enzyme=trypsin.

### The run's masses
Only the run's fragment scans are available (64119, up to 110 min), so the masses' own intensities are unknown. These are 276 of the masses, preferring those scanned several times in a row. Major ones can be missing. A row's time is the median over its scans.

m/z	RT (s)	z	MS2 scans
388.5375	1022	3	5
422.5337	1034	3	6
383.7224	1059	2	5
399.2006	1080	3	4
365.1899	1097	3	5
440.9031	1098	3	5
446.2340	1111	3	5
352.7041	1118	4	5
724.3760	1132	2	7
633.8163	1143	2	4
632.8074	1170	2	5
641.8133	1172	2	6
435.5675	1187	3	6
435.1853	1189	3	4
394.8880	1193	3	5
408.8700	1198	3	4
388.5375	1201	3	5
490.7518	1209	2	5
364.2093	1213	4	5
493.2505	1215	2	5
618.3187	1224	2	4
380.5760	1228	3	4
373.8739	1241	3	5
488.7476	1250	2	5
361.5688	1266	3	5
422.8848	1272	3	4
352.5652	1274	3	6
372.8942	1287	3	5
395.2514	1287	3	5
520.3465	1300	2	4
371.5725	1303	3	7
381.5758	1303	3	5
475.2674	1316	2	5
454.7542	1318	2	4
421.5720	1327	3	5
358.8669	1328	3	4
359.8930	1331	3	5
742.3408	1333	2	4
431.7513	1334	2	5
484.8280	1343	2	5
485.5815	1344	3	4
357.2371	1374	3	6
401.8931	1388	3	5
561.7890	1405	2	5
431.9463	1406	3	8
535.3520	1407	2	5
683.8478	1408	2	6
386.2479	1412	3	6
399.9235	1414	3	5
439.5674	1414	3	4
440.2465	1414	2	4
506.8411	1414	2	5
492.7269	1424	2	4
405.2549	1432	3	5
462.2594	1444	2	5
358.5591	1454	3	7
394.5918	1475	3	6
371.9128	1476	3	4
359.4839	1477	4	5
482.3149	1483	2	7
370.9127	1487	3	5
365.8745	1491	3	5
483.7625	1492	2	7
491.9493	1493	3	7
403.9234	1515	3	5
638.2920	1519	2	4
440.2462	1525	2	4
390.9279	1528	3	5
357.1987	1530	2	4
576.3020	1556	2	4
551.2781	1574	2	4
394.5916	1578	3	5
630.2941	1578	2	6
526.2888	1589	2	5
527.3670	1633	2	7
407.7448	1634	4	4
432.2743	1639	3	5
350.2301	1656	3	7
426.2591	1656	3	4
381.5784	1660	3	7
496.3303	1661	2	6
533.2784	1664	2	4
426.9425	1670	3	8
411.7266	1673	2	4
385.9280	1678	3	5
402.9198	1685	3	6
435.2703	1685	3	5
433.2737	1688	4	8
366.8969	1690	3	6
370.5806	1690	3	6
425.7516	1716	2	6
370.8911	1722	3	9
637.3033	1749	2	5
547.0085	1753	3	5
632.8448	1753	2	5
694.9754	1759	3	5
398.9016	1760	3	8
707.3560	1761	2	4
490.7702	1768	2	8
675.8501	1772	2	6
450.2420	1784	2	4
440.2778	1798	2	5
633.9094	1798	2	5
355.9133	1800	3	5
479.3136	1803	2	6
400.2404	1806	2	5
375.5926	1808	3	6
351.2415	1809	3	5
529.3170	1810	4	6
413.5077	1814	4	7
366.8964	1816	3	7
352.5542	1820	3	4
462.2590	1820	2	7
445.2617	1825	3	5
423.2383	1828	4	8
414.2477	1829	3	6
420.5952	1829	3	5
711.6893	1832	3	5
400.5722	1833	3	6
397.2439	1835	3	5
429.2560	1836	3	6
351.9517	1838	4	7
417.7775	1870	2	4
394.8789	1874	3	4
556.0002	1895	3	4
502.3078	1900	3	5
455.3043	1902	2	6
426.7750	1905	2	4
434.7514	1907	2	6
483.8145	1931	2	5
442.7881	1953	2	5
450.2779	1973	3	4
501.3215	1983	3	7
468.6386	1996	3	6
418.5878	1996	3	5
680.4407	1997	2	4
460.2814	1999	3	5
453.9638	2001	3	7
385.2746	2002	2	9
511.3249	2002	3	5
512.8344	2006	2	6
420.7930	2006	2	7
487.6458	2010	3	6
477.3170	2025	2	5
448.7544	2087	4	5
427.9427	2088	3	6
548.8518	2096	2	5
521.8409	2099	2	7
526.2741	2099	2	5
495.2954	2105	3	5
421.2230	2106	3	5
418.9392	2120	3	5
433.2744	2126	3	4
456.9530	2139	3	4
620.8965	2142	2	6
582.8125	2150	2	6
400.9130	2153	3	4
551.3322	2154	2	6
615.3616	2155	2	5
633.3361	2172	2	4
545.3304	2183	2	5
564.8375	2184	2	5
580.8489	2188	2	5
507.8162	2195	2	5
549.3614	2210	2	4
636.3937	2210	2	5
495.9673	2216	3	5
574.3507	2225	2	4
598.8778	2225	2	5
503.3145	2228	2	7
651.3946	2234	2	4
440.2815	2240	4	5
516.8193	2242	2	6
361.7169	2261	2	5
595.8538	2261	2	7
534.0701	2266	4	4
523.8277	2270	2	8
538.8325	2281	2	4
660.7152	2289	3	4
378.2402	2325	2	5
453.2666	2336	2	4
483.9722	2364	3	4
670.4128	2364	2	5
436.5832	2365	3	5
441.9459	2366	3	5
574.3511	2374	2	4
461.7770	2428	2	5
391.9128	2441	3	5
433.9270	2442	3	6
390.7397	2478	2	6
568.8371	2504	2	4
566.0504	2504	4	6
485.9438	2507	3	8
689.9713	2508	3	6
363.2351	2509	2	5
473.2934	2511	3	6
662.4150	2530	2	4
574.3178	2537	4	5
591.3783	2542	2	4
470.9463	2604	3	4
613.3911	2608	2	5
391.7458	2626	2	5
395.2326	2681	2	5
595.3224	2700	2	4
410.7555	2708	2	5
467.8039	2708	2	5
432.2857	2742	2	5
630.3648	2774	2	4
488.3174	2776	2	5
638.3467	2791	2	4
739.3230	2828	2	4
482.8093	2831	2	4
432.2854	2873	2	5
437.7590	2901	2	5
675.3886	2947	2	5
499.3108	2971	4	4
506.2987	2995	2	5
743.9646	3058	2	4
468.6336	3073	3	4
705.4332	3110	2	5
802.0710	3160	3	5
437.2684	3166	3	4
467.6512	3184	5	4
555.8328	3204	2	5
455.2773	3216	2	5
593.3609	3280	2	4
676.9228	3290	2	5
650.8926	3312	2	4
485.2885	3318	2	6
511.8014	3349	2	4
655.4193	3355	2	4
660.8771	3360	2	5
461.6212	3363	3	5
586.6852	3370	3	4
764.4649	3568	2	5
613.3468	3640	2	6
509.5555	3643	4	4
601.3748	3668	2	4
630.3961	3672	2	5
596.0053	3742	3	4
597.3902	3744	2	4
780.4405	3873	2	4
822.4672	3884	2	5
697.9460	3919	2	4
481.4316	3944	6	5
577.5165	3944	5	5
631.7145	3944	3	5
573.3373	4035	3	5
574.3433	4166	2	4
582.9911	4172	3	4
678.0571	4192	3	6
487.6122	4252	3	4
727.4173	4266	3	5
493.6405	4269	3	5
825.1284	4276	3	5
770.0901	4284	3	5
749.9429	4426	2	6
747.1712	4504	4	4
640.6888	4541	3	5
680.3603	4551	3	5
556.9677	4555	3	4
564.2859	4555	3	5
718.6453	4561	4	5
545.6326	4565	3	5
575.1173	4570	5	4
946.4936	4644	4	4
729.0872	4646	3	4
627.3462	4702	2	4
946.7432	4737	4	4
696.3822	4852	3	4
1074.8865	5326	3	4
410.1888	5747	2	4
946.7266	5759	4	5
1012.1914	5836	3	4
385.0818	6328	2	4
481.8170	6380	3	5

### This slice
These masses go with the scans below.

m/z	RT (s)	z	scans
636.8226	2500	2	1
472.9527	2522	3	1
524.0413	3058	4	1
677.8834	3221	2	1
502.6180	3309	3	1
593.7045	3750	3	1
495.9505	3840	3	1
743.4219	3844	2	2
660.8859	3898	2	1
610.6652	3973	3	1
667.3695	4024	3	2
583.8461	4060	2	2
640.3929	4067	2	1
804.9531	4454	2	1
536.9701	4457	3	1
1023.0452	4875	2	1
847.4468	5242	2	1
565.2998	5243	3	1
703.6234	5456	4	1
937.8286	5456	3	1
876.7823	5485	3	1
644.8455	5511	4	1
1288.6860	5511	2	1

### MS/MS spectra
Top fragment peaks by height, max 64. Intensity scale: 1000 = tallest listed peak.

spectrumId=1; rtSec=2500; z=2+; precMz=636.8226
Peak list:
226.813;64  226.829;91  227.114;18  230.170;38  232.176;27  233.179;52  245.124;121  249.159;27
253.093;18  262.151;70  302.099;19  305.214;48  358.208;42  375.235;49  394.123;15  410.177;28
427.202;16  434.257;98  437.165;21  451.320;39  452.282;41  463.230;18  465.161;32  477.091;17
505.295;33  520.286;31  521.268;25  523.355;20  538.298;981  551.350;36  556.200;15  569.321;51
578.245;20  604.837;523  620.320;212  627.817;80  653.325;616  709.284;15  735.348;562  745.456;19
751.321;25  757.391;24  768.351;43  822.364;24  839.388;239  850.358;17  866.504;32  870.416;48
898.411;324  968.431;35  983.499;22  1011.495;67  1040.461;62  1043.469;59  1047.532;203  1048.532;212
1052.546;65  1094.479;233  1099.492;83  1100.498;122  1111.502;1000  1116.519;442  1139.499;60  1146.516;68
Assignment: [TMTpro]-EADDYISR
Assignment confidence: very strong, 99%
Ions assigned: 245.124 = y2-NH3; 262.151 = y2; 302.099 = internal ADD; 305.214 = tag ion; 358.208 = y3-NH3; 375.235 = y3; 394.123 = internal DDY; 434.257 = b1; 465.161 = internal ADDY; 505.295 = b2; 520.286 = y4-H2O; 521.268 = y4-NH3; 538.298 = y4; 620.320 = b3; 627.817 = prec-H2O++; 653.325 = y5; 735.348 = b4; 751.321 = y6-NH3; 768.351 = y6; 822.364 = y7-NH3; 839.388 = y7; 870.416 = a5; 898.411 = b5; 983.499 = a6; 1011.495 = b6

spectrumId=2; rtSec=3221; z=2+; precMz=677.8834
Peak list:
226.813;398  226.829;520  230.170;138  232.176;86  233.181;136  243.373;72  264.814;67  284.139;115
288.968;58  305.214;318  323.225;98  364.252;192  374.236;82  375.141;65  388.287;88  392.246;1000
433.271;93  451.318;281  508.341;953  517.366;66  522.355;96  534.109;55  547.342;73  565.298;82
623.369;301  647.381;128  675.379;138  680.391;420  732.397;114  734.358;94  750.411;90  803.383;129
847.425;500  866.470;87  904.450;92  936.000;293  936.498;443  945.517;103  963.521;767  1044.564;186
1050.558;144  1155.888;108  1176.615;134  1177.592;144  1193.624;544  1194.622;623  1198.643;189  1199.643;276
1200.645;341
Assignment: [TMTpro]-SPWGN[Deamidated]GK[TMTpro]
Assignment confidence: very strong, 99%
Ions assigned: 284.139 = internal PW; 305.214 = tag ion; 364.252 = a1; 392.246 = b1; 451.318 = y1; 508.341 = y2; 623.369 = y3; 647.381 = a3; 675.379 = b3; 680.391 = y4; 732.397 = b4; 847.425 = b5; 866.470 = y5; 904.450 = b6; 963.521 = y6

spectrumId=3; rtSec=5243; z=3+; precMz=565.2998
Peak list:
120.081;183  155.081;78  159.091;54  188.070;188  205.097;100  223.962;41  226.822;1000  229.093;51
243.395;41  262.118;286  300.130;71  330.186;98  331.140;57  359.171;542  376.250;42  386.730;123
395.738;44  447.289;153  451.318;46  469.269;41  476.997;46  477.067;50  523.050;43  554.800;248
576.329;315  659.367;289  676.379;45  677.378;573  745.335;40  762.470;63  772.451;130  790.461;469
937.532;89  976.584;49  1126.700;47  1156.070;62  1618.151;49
Assignment: [TMTpro]-AAETIFNGGAVPGW
Assignment confidence: very strong, 99%
Ions assigned: 120.081 = imm. F; 155.081 = internal PG; 159.091 = imm. W; 205.097 = y1; 229.093 = internal NGG; 262.118 = y2; 300.130 = internal NGGA; 359.171 = y3; 376.250 = b1; 447.289 = b2; 576.329 = b3; 659.367 = b4-H2O; 677.378 = b4; 762.470 = a5; 772.451 = b5-H2O; 790.461 = b5; 937.532 = b6

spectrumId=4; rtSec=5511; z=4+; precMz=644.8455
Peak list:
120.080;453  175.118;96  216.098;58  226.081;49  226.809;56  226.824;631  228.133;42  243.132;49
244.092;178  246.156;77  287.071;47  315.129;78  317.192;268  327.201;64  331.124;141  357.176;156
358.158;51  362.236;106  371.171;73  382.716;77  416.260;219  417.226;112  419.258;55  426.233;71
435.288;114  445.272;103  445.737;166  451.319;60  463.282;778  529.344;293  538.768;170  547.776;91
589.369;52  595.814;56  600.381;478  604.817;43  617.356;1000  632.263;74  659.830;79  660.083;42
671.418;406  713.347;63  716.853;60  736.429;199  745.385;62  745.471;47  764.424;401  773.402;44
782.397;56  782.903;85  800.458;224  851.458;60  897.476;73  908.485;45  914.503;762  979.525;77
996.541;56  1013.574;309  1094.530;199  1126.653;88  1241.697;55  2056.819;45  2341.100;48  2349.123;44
Assignment: [TMTpro]-GTPGFSGADLENLVNEAALVAAR
Assignment confidence: very strong, 99%
Ions assigned: 120.080 = imm. F; 175.118 = y1; 216.098 = internal SGA; 226.081 = internal EN-H2O; 228.133 = internal NL; 243.132 = internal LE; 244.092 = internal EN; 246.156 = y2; 315.129 = internal NEA; 317.192 = y3; 327.201 = internal NLV; 331.124 = internal SGAD; 357.176 = internal LEN; 358.158 = internal DLE; 362.236 = b1; 416.260 = y4; 435.288 = a2; 445.272 = b2-H2O; 463.282 = b2; 529.344 = y5; 600.381 = y6; 617.356 = b4; 671.418 = y7; 736.429 = a5; 764.424 = b5; 800.458 = y8; 851.458 = b6; 897.476 = y9-NH3; 908.485 = b7; 914.503 = y9; 996.541 = y10-NH3; 1013.574 = y10; 1126.653 = y11

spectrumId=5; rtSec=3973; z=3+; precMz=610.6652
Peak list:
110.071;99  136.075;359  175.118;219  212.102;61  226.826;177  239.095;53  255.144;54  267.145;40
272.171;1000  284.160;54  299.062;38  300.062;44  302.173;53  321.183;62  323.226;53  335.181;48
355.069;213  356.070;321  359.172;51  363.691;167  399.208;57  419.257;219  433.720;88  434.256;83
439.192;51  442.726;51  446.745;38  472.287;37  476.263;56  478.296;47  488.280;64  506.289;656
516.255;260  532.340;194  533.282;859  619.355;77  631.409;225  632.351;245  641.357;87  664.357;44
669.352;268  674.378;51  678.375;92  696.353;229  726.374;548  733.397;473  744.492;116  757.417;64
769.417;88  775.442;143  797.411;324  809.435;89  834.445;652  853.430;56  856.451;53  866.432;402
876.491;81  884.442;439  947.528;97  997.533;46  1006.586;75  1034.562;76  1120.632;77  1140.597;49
Assignment: [TMTpro]-NLVIFDNHSVDPR
Assignment confidence: very strong, 99%
Ions assigned: 110.071 = imm. H; 175.118 = y1; 255.144 = y2-NH3; 272.171 = y2; 419.257 = b1; 439.192 = internal HSVD; 532.340 = b2; 631.409 = b3; 664.357 = b9-NH3++; 744.492 = b4; 1006.586 = b6; 1120.632 = b7

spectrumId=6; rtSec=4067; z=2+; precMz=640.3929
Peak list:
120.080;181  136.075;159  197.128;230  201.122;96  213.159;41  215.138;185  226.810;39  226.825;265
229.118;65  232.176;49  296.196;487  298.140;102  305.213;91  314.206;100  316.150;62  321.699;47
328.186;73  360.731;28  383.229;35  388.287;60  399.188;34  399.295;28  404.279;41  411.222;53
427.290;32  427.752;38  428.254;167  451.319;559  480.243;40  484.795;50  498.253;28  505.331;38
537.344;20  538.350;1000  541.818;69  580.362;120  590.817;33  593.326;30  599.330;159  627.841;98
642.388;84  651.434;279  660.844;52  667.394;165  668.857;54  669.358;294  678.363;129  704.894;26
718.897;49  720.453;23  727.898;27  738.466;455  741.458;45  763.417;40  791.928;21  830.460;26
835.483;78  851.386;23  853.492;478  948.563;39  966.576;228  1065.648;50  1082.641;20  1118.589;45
Assignment: LTVLDSLSK[TMTpro]
Assignment confidence: very strong, 99%
Ions assigned: 197.128 = b2-H2O; 201.122 = internal TV; 213.159 = internal VL; 215.138 = b2; 229.118 = internal LD; 296.196 = b3-H2O; 298.140 = internal LDS-H2O; 305.213 = tag ion; 314.206 = b3; 316.150 = internal LDS; 328.186 = internal VLD; 360.731 = y4-H2O++; 399.295 = a4; 427.290 = b4; 451.319 = y1; 538.350 = y2; 651.434 = y3; 720.453 = y4-H2O; 738.466 = y4; 835.483 = y5-H2O; 853.492 = y5; 948.563 = y6-H2O; 966.576 = y6; 1065.648 = y7

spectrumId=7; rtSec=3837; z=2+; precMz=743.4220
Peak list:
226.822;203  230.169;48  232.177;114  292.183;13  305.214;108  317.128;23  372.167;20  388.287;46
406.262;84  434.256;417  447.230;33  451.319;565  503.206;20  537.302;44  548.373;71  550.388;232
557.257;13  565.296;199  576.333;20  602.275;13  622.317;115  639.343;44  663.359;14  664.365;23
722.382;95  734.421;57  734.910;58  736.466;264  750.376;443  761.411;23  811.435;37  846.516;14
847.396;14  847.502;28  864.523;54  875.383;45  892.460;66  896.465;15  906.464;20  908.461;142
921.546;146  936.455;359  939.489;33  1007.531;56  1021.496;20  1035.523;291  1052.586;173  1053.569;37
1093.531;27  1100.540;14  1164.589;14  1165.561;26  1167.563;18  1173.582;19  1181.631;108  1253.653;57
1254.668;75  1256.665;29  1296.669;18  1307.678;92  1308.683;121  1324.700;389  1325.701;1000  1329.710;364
Assignment: [TMTpro]-EMGQWVK[TMTpro]
Assignment confidence: very strong, 99%
Ions assigned: 305.214 = tag ion; 317.128 = internal MGQ; 372.167 = internal GQW; 406.262 = a1; 434.256 = b1; 451.319 = y1; 503.206 = internal MGQW; 537.302 = a2; 550.388 = y2; 565.296 = b2; 622.317 = b3; 722.382 = a4; 734.421 = prec-H2O++; 734.910 = prec-NH3++; 736.466 = y3; 750.376 = b4; 846.516 = y4-H2O; 847.502 = y4-NH3; 864.523 = y4; 908.461 = a5; 921.546 = y5; 936.455 = b5; 1007.531 = a6; 1035.523 = b6; 1052.586 = y6

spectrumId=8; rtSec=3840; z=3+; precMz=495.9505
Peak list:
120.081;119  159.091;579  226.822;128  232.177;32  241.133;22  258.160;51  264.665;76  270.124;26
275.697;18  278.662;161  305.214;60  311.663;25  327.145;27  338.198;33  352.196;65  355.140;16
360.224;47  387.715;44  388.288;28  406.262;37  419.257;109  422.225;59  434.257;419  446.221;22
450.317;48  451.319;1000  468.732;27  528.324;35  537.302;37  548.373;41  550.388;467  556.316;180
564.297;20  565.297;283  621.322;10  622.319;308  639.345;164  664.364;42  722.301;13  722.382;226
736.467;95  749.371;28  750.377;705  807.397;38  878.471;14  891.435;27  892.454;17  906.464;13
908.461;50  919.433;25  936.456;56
Same neutral mass as scan 7, in a different charge state and at about the same time. Shared peaks include scan 7's b1, b2, b3, b4, b5, y1, y2 and y3.
Assignment: [TMTpro]-EMGQWVK[TMTpro]
Assignment confidence: very strong, 99%
Ions assigned: 159.091 = imm. W; 275.697 = y2++; 305.214 = tag ion; 360.224 = y3-NH3++; 406.262 = a1; 434.257 = b1; 451.319 = y1; 537.302 = a2; 550.388 = y2; 565.297 = b2; 622.319 = b3; 722.382 = a4; 736.467 = y3; 750.377 = b4; 908.461 = a5; 919.433 = b5-NH3; 936.456 = b5

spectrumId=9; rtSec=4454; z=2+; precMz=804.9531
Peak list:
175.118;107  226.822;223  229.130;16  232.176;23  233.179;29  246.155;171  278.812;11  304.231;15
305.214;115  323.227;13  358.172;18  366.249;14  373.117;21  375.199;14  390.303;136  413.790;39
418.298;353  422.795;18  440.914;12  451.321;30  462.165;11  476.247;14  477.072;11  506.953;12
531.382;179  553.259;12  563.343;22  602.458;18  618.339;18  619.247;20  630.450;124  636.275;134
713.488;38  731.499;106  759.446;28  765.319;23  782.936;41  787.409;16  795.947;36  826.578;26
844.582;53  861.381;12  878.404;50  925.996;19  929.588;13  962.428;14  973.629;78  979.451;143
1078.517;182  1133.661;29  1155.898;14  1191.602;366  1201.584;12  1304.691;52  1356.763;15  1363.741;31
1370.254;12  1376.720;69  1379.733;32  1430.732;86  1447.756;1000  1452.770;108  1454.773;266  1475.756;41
Assignment: [TMTpro]-IIVTLEC[Carbamidomethyl]TEAR
Assignment confidence: very strong, 99%
Ions assigned: 175.118 = y1; 229.130 = y2-NH3; 246.155 = y2; 305.214 = tag ion; 358.172 = y3-NH3; 375.199 = y3; 390.303 = a1; 418.298 = b1; 462.165 = internal C[Carbamidomethyl]TEA; 476.247 = y4; 531.382 = b2; 602.458 = a3; 619.247 = y5-NH3; 630.450 = b3; 636.275 = y5; 713.488 = b4-H2O; 731.499 = b4; 765.319 = y6; 795.947 = prec-H2O++; 826.578 = b5-H2O; 844.582 = b5; 861.381 = y7-NH3; 878.404 = y7; 962.428 = y8-NH3; 973.629 = b6; 979.451 = y8; 1078.517 = y9; 1133.661 = b7; 1191.602 = y10; 1363.741 = b9

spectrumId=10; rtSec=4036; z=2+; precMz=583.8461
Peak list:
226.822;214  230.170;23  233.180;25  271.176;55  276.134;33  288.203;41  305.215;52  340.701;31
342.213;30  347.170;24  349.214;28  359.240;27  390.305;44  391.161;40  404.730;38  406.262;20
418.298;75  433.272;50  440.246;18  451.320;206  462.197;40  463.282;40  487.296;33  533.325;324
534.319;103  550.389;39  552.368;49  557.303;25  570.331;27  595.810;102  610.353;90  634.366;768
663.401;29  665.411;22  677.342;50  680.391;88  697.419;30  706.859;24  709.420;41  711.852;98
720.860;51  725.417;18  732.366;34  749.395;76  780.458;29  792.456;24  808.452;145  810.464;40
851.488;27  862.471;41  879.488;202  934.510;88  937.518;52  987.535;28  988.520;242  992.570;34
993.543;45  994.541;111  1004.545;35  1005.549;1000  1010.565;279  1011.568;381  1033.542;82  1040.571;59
Assignment: [TMTpro]-IDFQAIR
Assignment confidence: very strong, 99%
Ions assigned: 271.176 = y2-NH3; 288.203 = y2; 305.215 = tag ion; 342.213 = y3-NH3; 347.170 = internal FQA; 359.240 = y3; 390.305 = a1; 391.161 = internal DFQ; 418.298 = b1; 462.197 = internal DFQA; 487.296 = y4; 533.325 = b2; 634.366 = y5; 680.391 = b3; 732.366 = y6-NH3; 749.395 = y6; 780.458 = a4; 808.452 = b4; 851.488 = a5; 879.488 = b5; 992.570 = b6

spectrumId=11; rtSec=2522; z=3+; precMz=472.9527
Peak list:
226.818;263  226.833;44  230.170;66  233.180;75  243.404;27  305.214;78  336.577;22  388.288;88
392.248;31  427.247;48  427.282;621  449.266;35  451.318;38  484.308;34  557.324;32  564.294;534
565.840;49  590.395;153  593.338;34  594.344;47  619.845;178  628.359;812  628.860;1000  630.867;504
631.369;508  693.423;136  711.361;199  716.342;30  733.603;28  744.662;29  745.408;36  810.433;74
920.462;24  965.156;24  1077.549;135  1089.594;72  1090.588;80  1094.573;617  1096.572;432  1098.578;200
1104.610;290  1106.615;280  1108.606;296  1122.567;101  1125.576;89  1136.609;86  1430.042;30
Assignment: [TMTpro]-SGDFVK[TMTpro]R
Assignment confidence: strong, 95%
Ions assigned: 305.214 = tag ion; 392.248 = b1; 427.282 = y4++; 449.266 = b2; 564.294 = b3; 590.395 = y2-NH3; 711.361 = b4; 810.433 = b5

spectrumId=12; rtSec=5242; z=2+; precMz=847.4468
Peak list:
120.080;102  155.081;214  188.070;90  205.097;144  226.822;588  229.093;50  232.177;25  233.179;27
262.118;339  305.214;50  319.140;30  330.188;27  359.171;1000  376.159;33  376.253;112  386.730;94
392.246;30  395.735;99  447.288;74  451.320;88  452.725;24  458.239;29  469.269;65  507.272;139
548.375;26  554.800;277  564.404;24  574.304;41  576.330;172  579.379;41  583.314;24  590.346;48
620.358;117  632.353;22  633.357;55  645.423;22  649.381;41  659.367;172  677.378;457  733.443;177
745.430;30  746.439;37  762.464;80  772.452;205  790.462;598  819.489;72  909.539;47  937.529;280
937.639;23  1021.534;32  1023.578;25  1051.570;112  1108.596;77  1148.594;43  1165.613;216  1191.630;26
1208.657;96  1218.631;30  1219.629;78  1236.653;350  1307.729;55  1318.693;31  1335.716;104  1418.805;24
The same neutral mass as scan 3, in a different charge state and at about the same time. Shared peaks include that scan's b2, b3, b4, b5, b6, y1, y2 and y3.
Assignment: [TMTpro]-AAETIFNGGAVPGW
Assignment confidence: very strong, 99%
Ions assigned: 120.080 = imm. F; 155.081 = internal PG; 205.097 = y1; 229.093 = internal NGG; 262.118 = y2; 305.214 = tag ion; 319.140 = internal FNG; 359.171 = y3; 376.159 = internal FNGG; 376.253 = b1; 447.288 = b2; 458.239 = y4; 576.330 = b3; 649.381 = a4; 659.367 = b4-H2O; 677.378 = b4; 762.464 = a5; 772.452 = b5-H2O; 790.462 = b5; 909.539 = a6; 937.529 = b6; 1023.578 = a7; 1051.570 = b7; 1108.596 = b8; 1148.594 = b9-NH3; 1165.613 = b9; 1208.657 = a10; 1218.631 = b10-H2O; 1219.629 = b10-NH3; 1236.653 = b10; 1307.729 = a11; 1318.693 = b11-NH3; 1335.716 = b11

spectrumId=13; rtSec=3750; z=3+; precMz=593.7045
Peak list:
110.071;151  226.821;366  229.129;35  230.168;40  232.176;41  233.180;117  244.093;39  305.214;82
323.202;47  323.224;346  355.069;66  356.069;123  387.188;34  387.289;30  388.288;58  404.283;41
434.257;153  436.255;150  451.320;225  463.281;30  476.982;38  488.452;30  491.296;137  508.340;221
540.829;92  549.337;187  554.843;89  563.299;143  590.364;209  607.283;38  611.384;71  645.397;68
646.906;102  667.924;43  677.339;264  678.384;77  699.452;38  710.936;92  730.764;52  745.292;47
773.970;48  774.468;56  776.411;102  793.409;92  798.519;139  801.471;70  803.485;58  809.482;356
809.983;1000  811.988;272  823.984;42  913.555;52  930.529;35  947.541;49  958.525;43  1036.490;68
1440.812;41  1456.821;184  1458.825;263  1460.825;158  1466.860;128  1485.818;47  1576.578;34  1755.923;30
Assignment: [TMTpro]-EK[TMTpro]DVVLQIAR
Assignment confidence: strong, 90%
Ions assigned: 229.129 = y2-NH3; 305.214 = tag ion; 434.257 = b1; 491.296 = b3++; 540.829 = b4++; 590.364 = b5++; 646.906 = b6++; 699.452 = y6; 710.936 = b7++; 798.519 = y7

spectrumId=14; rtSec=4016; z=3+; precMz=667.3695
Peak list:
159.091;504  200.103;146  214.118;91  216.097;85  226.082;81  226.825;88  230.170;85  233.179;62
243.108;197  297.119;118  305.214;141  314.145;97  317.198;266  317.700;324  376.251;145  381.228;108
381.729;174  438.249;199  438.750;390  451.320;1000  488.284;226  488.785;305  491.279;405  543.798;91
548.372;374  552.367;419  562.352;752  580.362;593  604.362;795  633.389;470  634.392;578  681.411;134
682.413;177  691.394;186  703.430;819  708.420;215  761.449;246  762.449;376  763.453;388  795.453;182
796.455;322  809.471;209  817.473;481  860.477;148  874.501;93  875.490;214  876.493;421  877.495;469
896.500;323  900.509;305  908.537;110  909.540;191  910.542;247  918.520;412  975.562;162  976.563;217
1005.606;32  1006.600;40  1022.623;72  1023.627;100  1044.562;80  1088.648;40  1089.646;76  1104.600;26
Assignment: [TMTpro]-ADLVNTWSTQEK[TMTpro]
Assignment confidence: very strong, 99%
Ions assigned: 159.091 = imm. W; 214.118 = internal VN; 216.097 = internal NT; 305.214 = tag ion; 376.251 = b1; 451.320 = y1; 491.279 = b2; 562.352 = y2-H2O; 580.362 = y2; 604.362 = b3; 691.394 = y3-NH3; 703.430 = b4; 708.420 = y3; 809.471 = y4; 817.473 = b5; 896.500 = y5; 900.509 = b6-H2O; 918.520 = b6; 1104.600 = b7

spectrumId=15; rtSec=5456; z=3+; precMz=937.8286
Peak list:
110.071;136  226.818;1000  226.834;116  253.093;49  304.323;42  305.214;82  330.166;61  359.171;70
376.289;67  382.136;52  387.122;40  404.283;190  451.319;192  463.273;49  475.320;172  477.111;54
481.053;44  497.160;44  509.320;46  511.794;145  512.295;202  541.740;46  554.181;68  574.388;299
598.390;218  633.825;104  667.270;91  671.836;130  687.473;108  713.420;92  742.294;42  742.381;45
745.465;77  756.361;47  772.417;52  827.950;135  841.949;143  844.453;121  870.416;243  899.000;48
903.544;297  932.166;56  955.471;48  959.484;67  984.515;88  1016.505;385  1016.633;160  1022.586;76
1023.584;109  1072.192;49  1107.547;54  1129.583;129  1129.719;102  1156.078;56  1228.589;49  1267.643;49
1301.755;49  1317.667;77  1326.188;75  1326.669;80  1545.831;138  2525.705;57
Assignment: [TMTpro]-VAVLTDILGDEDHLGDMDFK[TMTpro]
Assignment confidence: very strong, 99%
Ions assigned: 110.071 = imm. H; 253.093 = internal DH; 305.214 = tag ion; 330.166 = internal LTD; 376.289 = a1; 382.136 = internal EDH; 404.283 = b1; 451.319 = y1; 475.320 = b2; 497.160 = internal DEDH; 574.388 = b3; 598.390 = y2; 633.825 = y8++; 687.473 = b4; 713.420 = y3; 841.949 = b13++; 844.453 = y4; 903.544 = b6; 932.166 = prec-NH3+++; 959.484 = y5; 984.515 = b16++; 1016.505 = y6; 1016.633 = b7; 1107.547 = b18++; 1129.583 = y7; 1129.719 = b8; 1301.755 = b10; 1545.831 = b12

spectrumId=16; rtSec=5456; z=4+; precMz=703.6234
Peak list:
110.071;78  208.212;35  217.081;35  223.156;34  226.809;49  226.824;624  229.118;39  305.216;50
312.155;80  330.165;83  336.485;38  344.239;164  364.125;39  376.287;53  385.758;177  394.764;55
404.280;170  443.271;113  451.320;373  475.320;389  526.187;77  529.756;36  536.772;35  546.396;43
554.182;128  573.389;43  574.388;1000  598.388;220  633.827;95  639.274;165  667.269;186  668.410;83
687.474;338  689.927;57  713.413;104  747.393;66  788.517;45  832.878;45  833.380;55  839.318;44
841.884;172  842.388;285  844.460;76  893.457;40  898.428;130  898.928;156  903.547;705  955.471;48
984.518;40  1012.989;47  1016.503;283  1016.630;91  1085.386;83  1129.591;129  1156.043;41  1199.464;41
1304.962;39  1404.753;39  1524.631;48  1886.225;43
Same neutral mass as scan 15, in a different charge state and at about the same time. Shared peaks include scan 15's b16++, y1, y2, y3, y4, y6, y7 and y8++.
Assignment: [TMTpro]-VAVLTDILGDEDHLGDMDFK[TMTpro]
Assignment confidence: very strong, 99%
Ions assigned: 110.071 = imm. H; 217.081 = internal TD; 229.118 = internal DI; 305.216 = tag ion; 312.155 = internal LTD-H2O; 330.165 = internal LTD; 376.287 = a1; 404.280 = b1; 451.320 = y1; 475.320 = b2; 546.396 = a3; 574.388 = b3; 598.388 = y2; 633.827 = y8++; 687.474 = b4; 713.413 = y3; 788.517 = b5; 832.878 = y12-H2O++; 833.380 = y12-NH3++; 841.884 = y12++; 842.388 = y12++ 13C; 844.460 = y4; 898.428 = y13++; 898.928 = y13++ 13C; 903.547 = b6; 984.518 = b16++; 1016.503 = y6; 1016.630 = b7; 1129.591 = y7

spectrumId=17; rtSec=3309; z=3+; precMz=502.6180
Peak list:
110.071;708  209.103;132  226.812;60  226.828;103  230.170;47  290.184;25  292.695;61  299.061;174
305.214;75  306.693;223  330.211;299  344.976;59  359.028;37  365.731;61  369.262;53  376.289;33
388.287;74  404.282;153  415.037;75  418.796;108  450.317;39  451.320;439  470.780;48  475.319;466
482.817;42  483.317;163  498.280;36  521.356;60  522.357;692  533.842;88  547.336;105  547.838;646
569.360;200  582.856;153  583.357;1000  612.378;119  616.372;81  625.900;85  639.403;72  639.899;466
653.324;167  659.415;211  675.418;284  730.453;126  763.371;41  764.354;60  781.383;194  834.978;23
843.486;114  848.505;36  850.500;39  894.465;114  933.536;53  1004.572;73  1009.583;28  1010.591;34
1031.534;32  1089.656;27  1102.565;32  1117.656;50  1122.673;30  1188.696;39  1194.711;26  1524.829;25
Assignment: [TMTpro]-VAHLQSYIDR
Assignment confidence: very strong, 99%
Ions assigned: 110.071 = imm. H; 305.214 = tag ion; 306.693 = b3++; 376.289 = a1; 404.282 = b1; 470.780 = b6++; 475.319 = b2; 612.378 = b3; 653.324 = y5; 763.371 = y6-H2O; 764.354 = y6-NH3; 781.383 = y6; 894.465 = y7; 1031.534 = y8; 1102.565 = y9

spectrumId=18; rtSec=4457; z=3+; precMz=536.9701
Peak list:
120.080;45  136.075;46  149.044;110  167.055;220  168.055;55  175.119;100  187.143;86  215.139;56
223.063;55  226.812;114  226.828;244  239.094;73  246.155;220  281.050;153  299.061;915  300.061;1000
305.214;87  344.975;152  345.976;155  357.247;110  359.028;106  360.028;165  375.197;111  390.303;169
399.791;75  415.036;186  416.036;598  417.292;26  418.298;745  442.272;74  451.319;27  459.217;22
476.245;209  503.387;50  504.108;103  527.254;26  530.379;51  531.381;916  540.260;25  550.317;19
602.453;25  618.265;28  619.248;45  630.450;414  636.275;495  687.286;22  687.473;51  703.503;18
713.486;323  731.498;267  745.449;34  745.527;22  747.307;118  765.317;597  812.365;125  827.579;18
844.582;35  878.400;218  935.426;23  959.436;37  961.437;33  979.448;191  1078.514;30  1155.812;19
Same neutral mass as scan 9, in a different charge state and at about the same time. Shared peaks include scan 9's y2, y3, y4, y5, y6, y7, y8 and y9.
Assignment: [TMTpro]-IIVTLEC[Carbamidomethyl]TEAR
Assignment confidence: very strong, 99%
Ions assigned: 175.119 = y1; 187.143 = internal TL-CO; 215.139 = internal TL; 246.155 = y2; 305.214 = tag ion; 375.197 = y3; 390.303 = a1; 418.298 = b1; 459.217 = y4-NH3; 476.245 = y4; 503.387 = a2; 531.381 = b2; 602.453 = a3; 618.265 = y5-H2O; 619.248 = y5-NH3; 630.450 = b3; 636.275 = y5; 703.503 = a4; 713.486 = b4-H2O; 731.498 = b4; 747.307 = y6-H2O; 765.317 = y6; 844.582 = b5; 878.400 = y7; 961.437 = y8-H2O; 979.448 = y8; 1078.514 = y9

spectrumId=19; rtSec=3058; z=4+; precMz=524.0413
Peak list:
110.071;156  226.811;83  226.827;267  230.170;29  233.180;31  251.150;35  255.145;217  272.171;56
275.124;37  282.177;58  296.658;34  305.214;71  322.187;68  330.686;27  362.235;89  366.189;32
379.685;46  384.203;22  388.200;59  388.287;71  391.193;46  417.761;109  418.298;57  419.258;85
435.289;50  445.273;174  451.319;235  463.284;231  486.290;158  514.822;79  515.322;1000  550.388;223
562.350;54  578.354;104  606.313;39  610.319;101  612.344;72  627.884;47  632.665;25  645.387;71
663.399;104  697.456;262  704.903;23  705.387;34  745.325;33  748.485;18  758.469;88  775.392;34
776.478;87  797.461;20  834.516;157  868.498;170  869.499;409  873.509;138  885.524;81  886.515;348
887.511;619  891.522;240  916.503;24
Assignment: [TMTpro]-GTM[Oxidation]NDVALHHFVK[TMTpro]
Assignment confidence: very strong, 99%
Ions assigned: 110.071 = imm. H; 305.214 = tag ion; 322.187 = internal ALH; 362.235 = b1; 384.203 = internal HFV; 417.761 = y4++; 435.289 = a2; 445.273 = b2-H2O; 451.319 = y1; 463.284 = b2; 486.290 = y5++; 550.388 = y2; 578.354 = y7++; 610.319 = b3; 627.884 = y8++; 697.456 = y3; 775.392 = b5-CH4SO; 834.516 = y4

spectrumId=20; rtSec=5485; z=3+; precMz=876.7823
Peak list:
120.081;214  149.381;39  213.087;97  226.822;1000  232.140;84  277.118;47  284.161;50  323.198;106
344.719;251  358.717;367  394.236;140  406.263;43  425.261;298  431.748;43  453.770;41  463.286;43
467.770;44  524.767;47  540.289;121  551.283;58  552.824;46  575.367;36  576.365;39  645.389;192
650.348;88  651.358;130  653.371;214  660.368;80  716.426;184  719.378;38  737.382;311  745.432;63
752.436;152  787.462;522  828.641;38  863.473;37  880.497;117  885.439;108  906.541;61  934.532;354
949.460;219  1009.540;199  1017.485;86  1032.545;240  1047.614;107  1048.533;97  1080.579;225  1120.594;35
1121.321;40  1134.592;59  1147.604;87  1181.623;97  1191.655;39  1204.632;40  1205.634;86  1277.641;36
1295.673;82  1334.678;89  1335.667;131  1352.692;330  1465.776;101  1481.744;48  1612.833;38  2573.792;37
Assignment: [TMTpro]-MDVSPDVVFEATPNLFTLDGR picked at isotope +1
Assignment confidence: strong, 90%
Ions assigned: 120.081 = imm. F; 232.140 = y2; 551.283 = b2; 650.348 = b3; 651.358 = b3 13C; 719.378 = b4-H2O; 737.382 = b4; 949.460 = b6; 1032.545 = y9; 1048.533 = b7; 1147.604 = b8; 1204.632 = y11; 1205.634 = y11 13C

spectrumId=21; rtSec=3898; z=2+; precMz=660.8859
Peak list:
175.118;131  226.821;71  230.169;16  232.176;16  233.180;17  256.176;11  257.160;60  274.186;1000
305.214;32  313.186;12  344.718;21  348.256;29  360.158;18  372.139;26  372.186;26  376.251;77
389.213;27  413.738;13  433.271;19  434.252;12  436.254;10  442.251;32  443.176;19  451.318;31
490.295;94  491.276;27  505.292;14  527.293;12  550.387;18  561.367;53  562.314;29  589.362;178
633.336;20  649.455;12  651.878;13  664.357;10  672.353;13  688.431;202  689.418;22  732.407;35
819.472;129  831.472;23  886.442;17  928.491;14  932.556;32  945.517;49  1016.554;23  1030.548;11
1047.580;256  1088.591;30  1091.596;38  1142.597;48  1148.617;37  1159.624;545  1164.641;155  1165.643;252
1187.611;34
Assignment: [TMTpro]-ANVVMIDVR
Assignment confidence: very strong, 99%
Ions assigned: 175.118 = y1; 256.176 = y2-H2O; 257.160 = y2-NH3; 274.186 = y2; 305.214 = tag ion; 313.186 = internal NVV; 348.256 = a1; 360.158 = internal MID; 372.186 = y3-NH3; 376.251 = b1; 389.213 = y3; 490.295 = b2; 561.367 = a3; 589.362 = b3; 633.336 = y5; 651.878 = prec-H2O++; 688.431 = b4; 732.407 = y6; 819.472 = b5; 831.472 = y7; 928.491 = y8-NH3; 932.556 = b6; 945.517 = y8; 1030.548 = b7-NH3; 1047.580 = b7

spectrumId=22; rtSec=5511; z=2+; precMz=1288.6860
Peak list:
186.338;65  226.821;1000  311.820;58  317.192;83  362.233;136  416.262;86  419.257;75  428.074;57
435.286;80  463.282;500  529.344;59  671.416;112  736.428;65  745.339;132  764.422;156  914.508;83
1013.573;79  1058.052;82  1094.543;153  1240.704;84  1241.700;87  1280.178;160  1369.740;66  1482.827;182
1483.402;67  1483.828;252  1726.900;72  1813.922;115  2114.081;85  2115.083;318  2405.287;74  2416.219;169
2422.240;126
Same neutral mass as scan 4, in a different charge state and at about the same time. The peaks in common include that scan's b2, b5, y3, y4, y5, y7, y9 and y10.
Assignment: [TMTpro]-GTPGFSGADLENLVNEAALVAAR
Assignment confidence: very strong, 99%
Ions assigned: 317.192 = y3; 362.233 = b1; 416.262 = y4; 435.286 = a2; 463.282 = b2; 529.344 = y5; 671.416 = y7; 736.428 = a5; 764.422 = b5; 914.508 = y9; 1013.573 = y10; 1094.543 = b9; 1240.704 = y12; 1241.700 = y12 13C; 1280.178 = prec-NH3++; 1369.740 = y13; 1482.827 = y14; 1483.828 = y14 13C; 2114.081 = y21

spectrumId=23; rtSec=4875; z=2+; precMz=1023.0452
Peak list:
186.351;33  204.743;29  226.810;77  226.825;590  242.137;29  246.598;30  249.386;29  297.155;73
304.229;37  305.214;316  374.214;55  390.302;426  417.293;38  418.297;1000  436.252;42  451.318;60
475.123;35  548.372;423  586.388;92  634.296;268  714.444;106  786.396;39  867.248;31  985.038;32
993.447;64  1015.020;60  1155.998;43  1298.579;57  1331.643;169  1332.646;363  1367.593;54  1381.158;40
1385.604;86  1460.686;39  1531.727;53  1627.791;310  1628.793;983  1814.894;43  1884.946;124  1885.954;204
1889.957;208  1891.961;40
Assignment: [TMTpro]-IPAQPQLMLDMEQAR
Assignment confidence: strong, 90%
Ions assigned: 297.155 = internal PAQ; 305.214 = tag ion; 374.214 = y3; 390.302 = a1; 418.297 = b1; 586.388 = b3; 634.296 = y5; 714.444 = b4; 993.447 = y8; 1331.643 = y11; 1627.791 = y14

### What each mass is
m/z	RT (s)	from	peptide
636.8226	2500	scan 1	[TMTpro]-EADDYISR
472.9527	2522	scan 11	[TMTpro]-SGDFVK[TMTpro]R
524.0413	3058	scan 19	[TMTpro]-GTM[Oxidation]NDVALHHFVK[TMTpro]
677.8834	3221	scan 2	[TMTpro]-SPWGN[Deamidated]GK[TMTpro]
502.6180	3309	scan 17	[TMTpro]-VAHLQSYIDR
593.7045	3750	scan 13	[TMTpro]-EK[TMTpro]DVVLQIAR
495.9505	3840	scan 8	[TMTpro]-EMGQWVK[TMTpro]
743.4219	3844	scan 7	[TMTpro]-EMGQWVK[TMTpro]
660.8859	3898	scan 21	[TMTpro]-ANVVMIDVR
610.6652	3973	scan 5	[TMTpro]-NLVIFDNHSVDPR
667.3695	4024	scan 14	[TMTpro]-ADLVNTWSTQEK[TMTpro]
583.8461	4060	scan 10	[TMTpro]-IDFQAIR
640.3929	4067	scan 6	LTVLDSLSK[TMTpro]
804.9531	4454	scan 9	[TMTpro]-IIVTLEC[Carbamidomethyl]TEAR
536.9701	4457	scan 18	[TMTpro]-IIVTLEC[Carbamidomethyl]TEAR
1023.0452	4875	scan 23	[TMTpro]-IPAQPQLMLDMEQAR
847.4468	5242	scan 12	[TMTpro]-AAETIFNGGAVPGW
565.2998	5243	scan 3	[TMTpro]-AAETIFNGGAVPGW
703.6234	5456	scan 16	[TMTpro]-VAVLTDILGDEDHLGDMDFK[TMTpro]
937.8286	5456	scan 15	[TMTpro]-VAVLTDILGDEDHLGDMDFK[TMTpro]
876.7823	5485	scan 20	[TMTpro]-MDVSPDVVFEATPNLFTLDGR picked at isotope +1
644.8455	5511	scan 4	[TMTpro]-GTPGFSGADLENLVNEAALVAAR
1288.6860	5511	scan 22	[TMTpro]-GTPGFSGADLENLVNEAALVAAR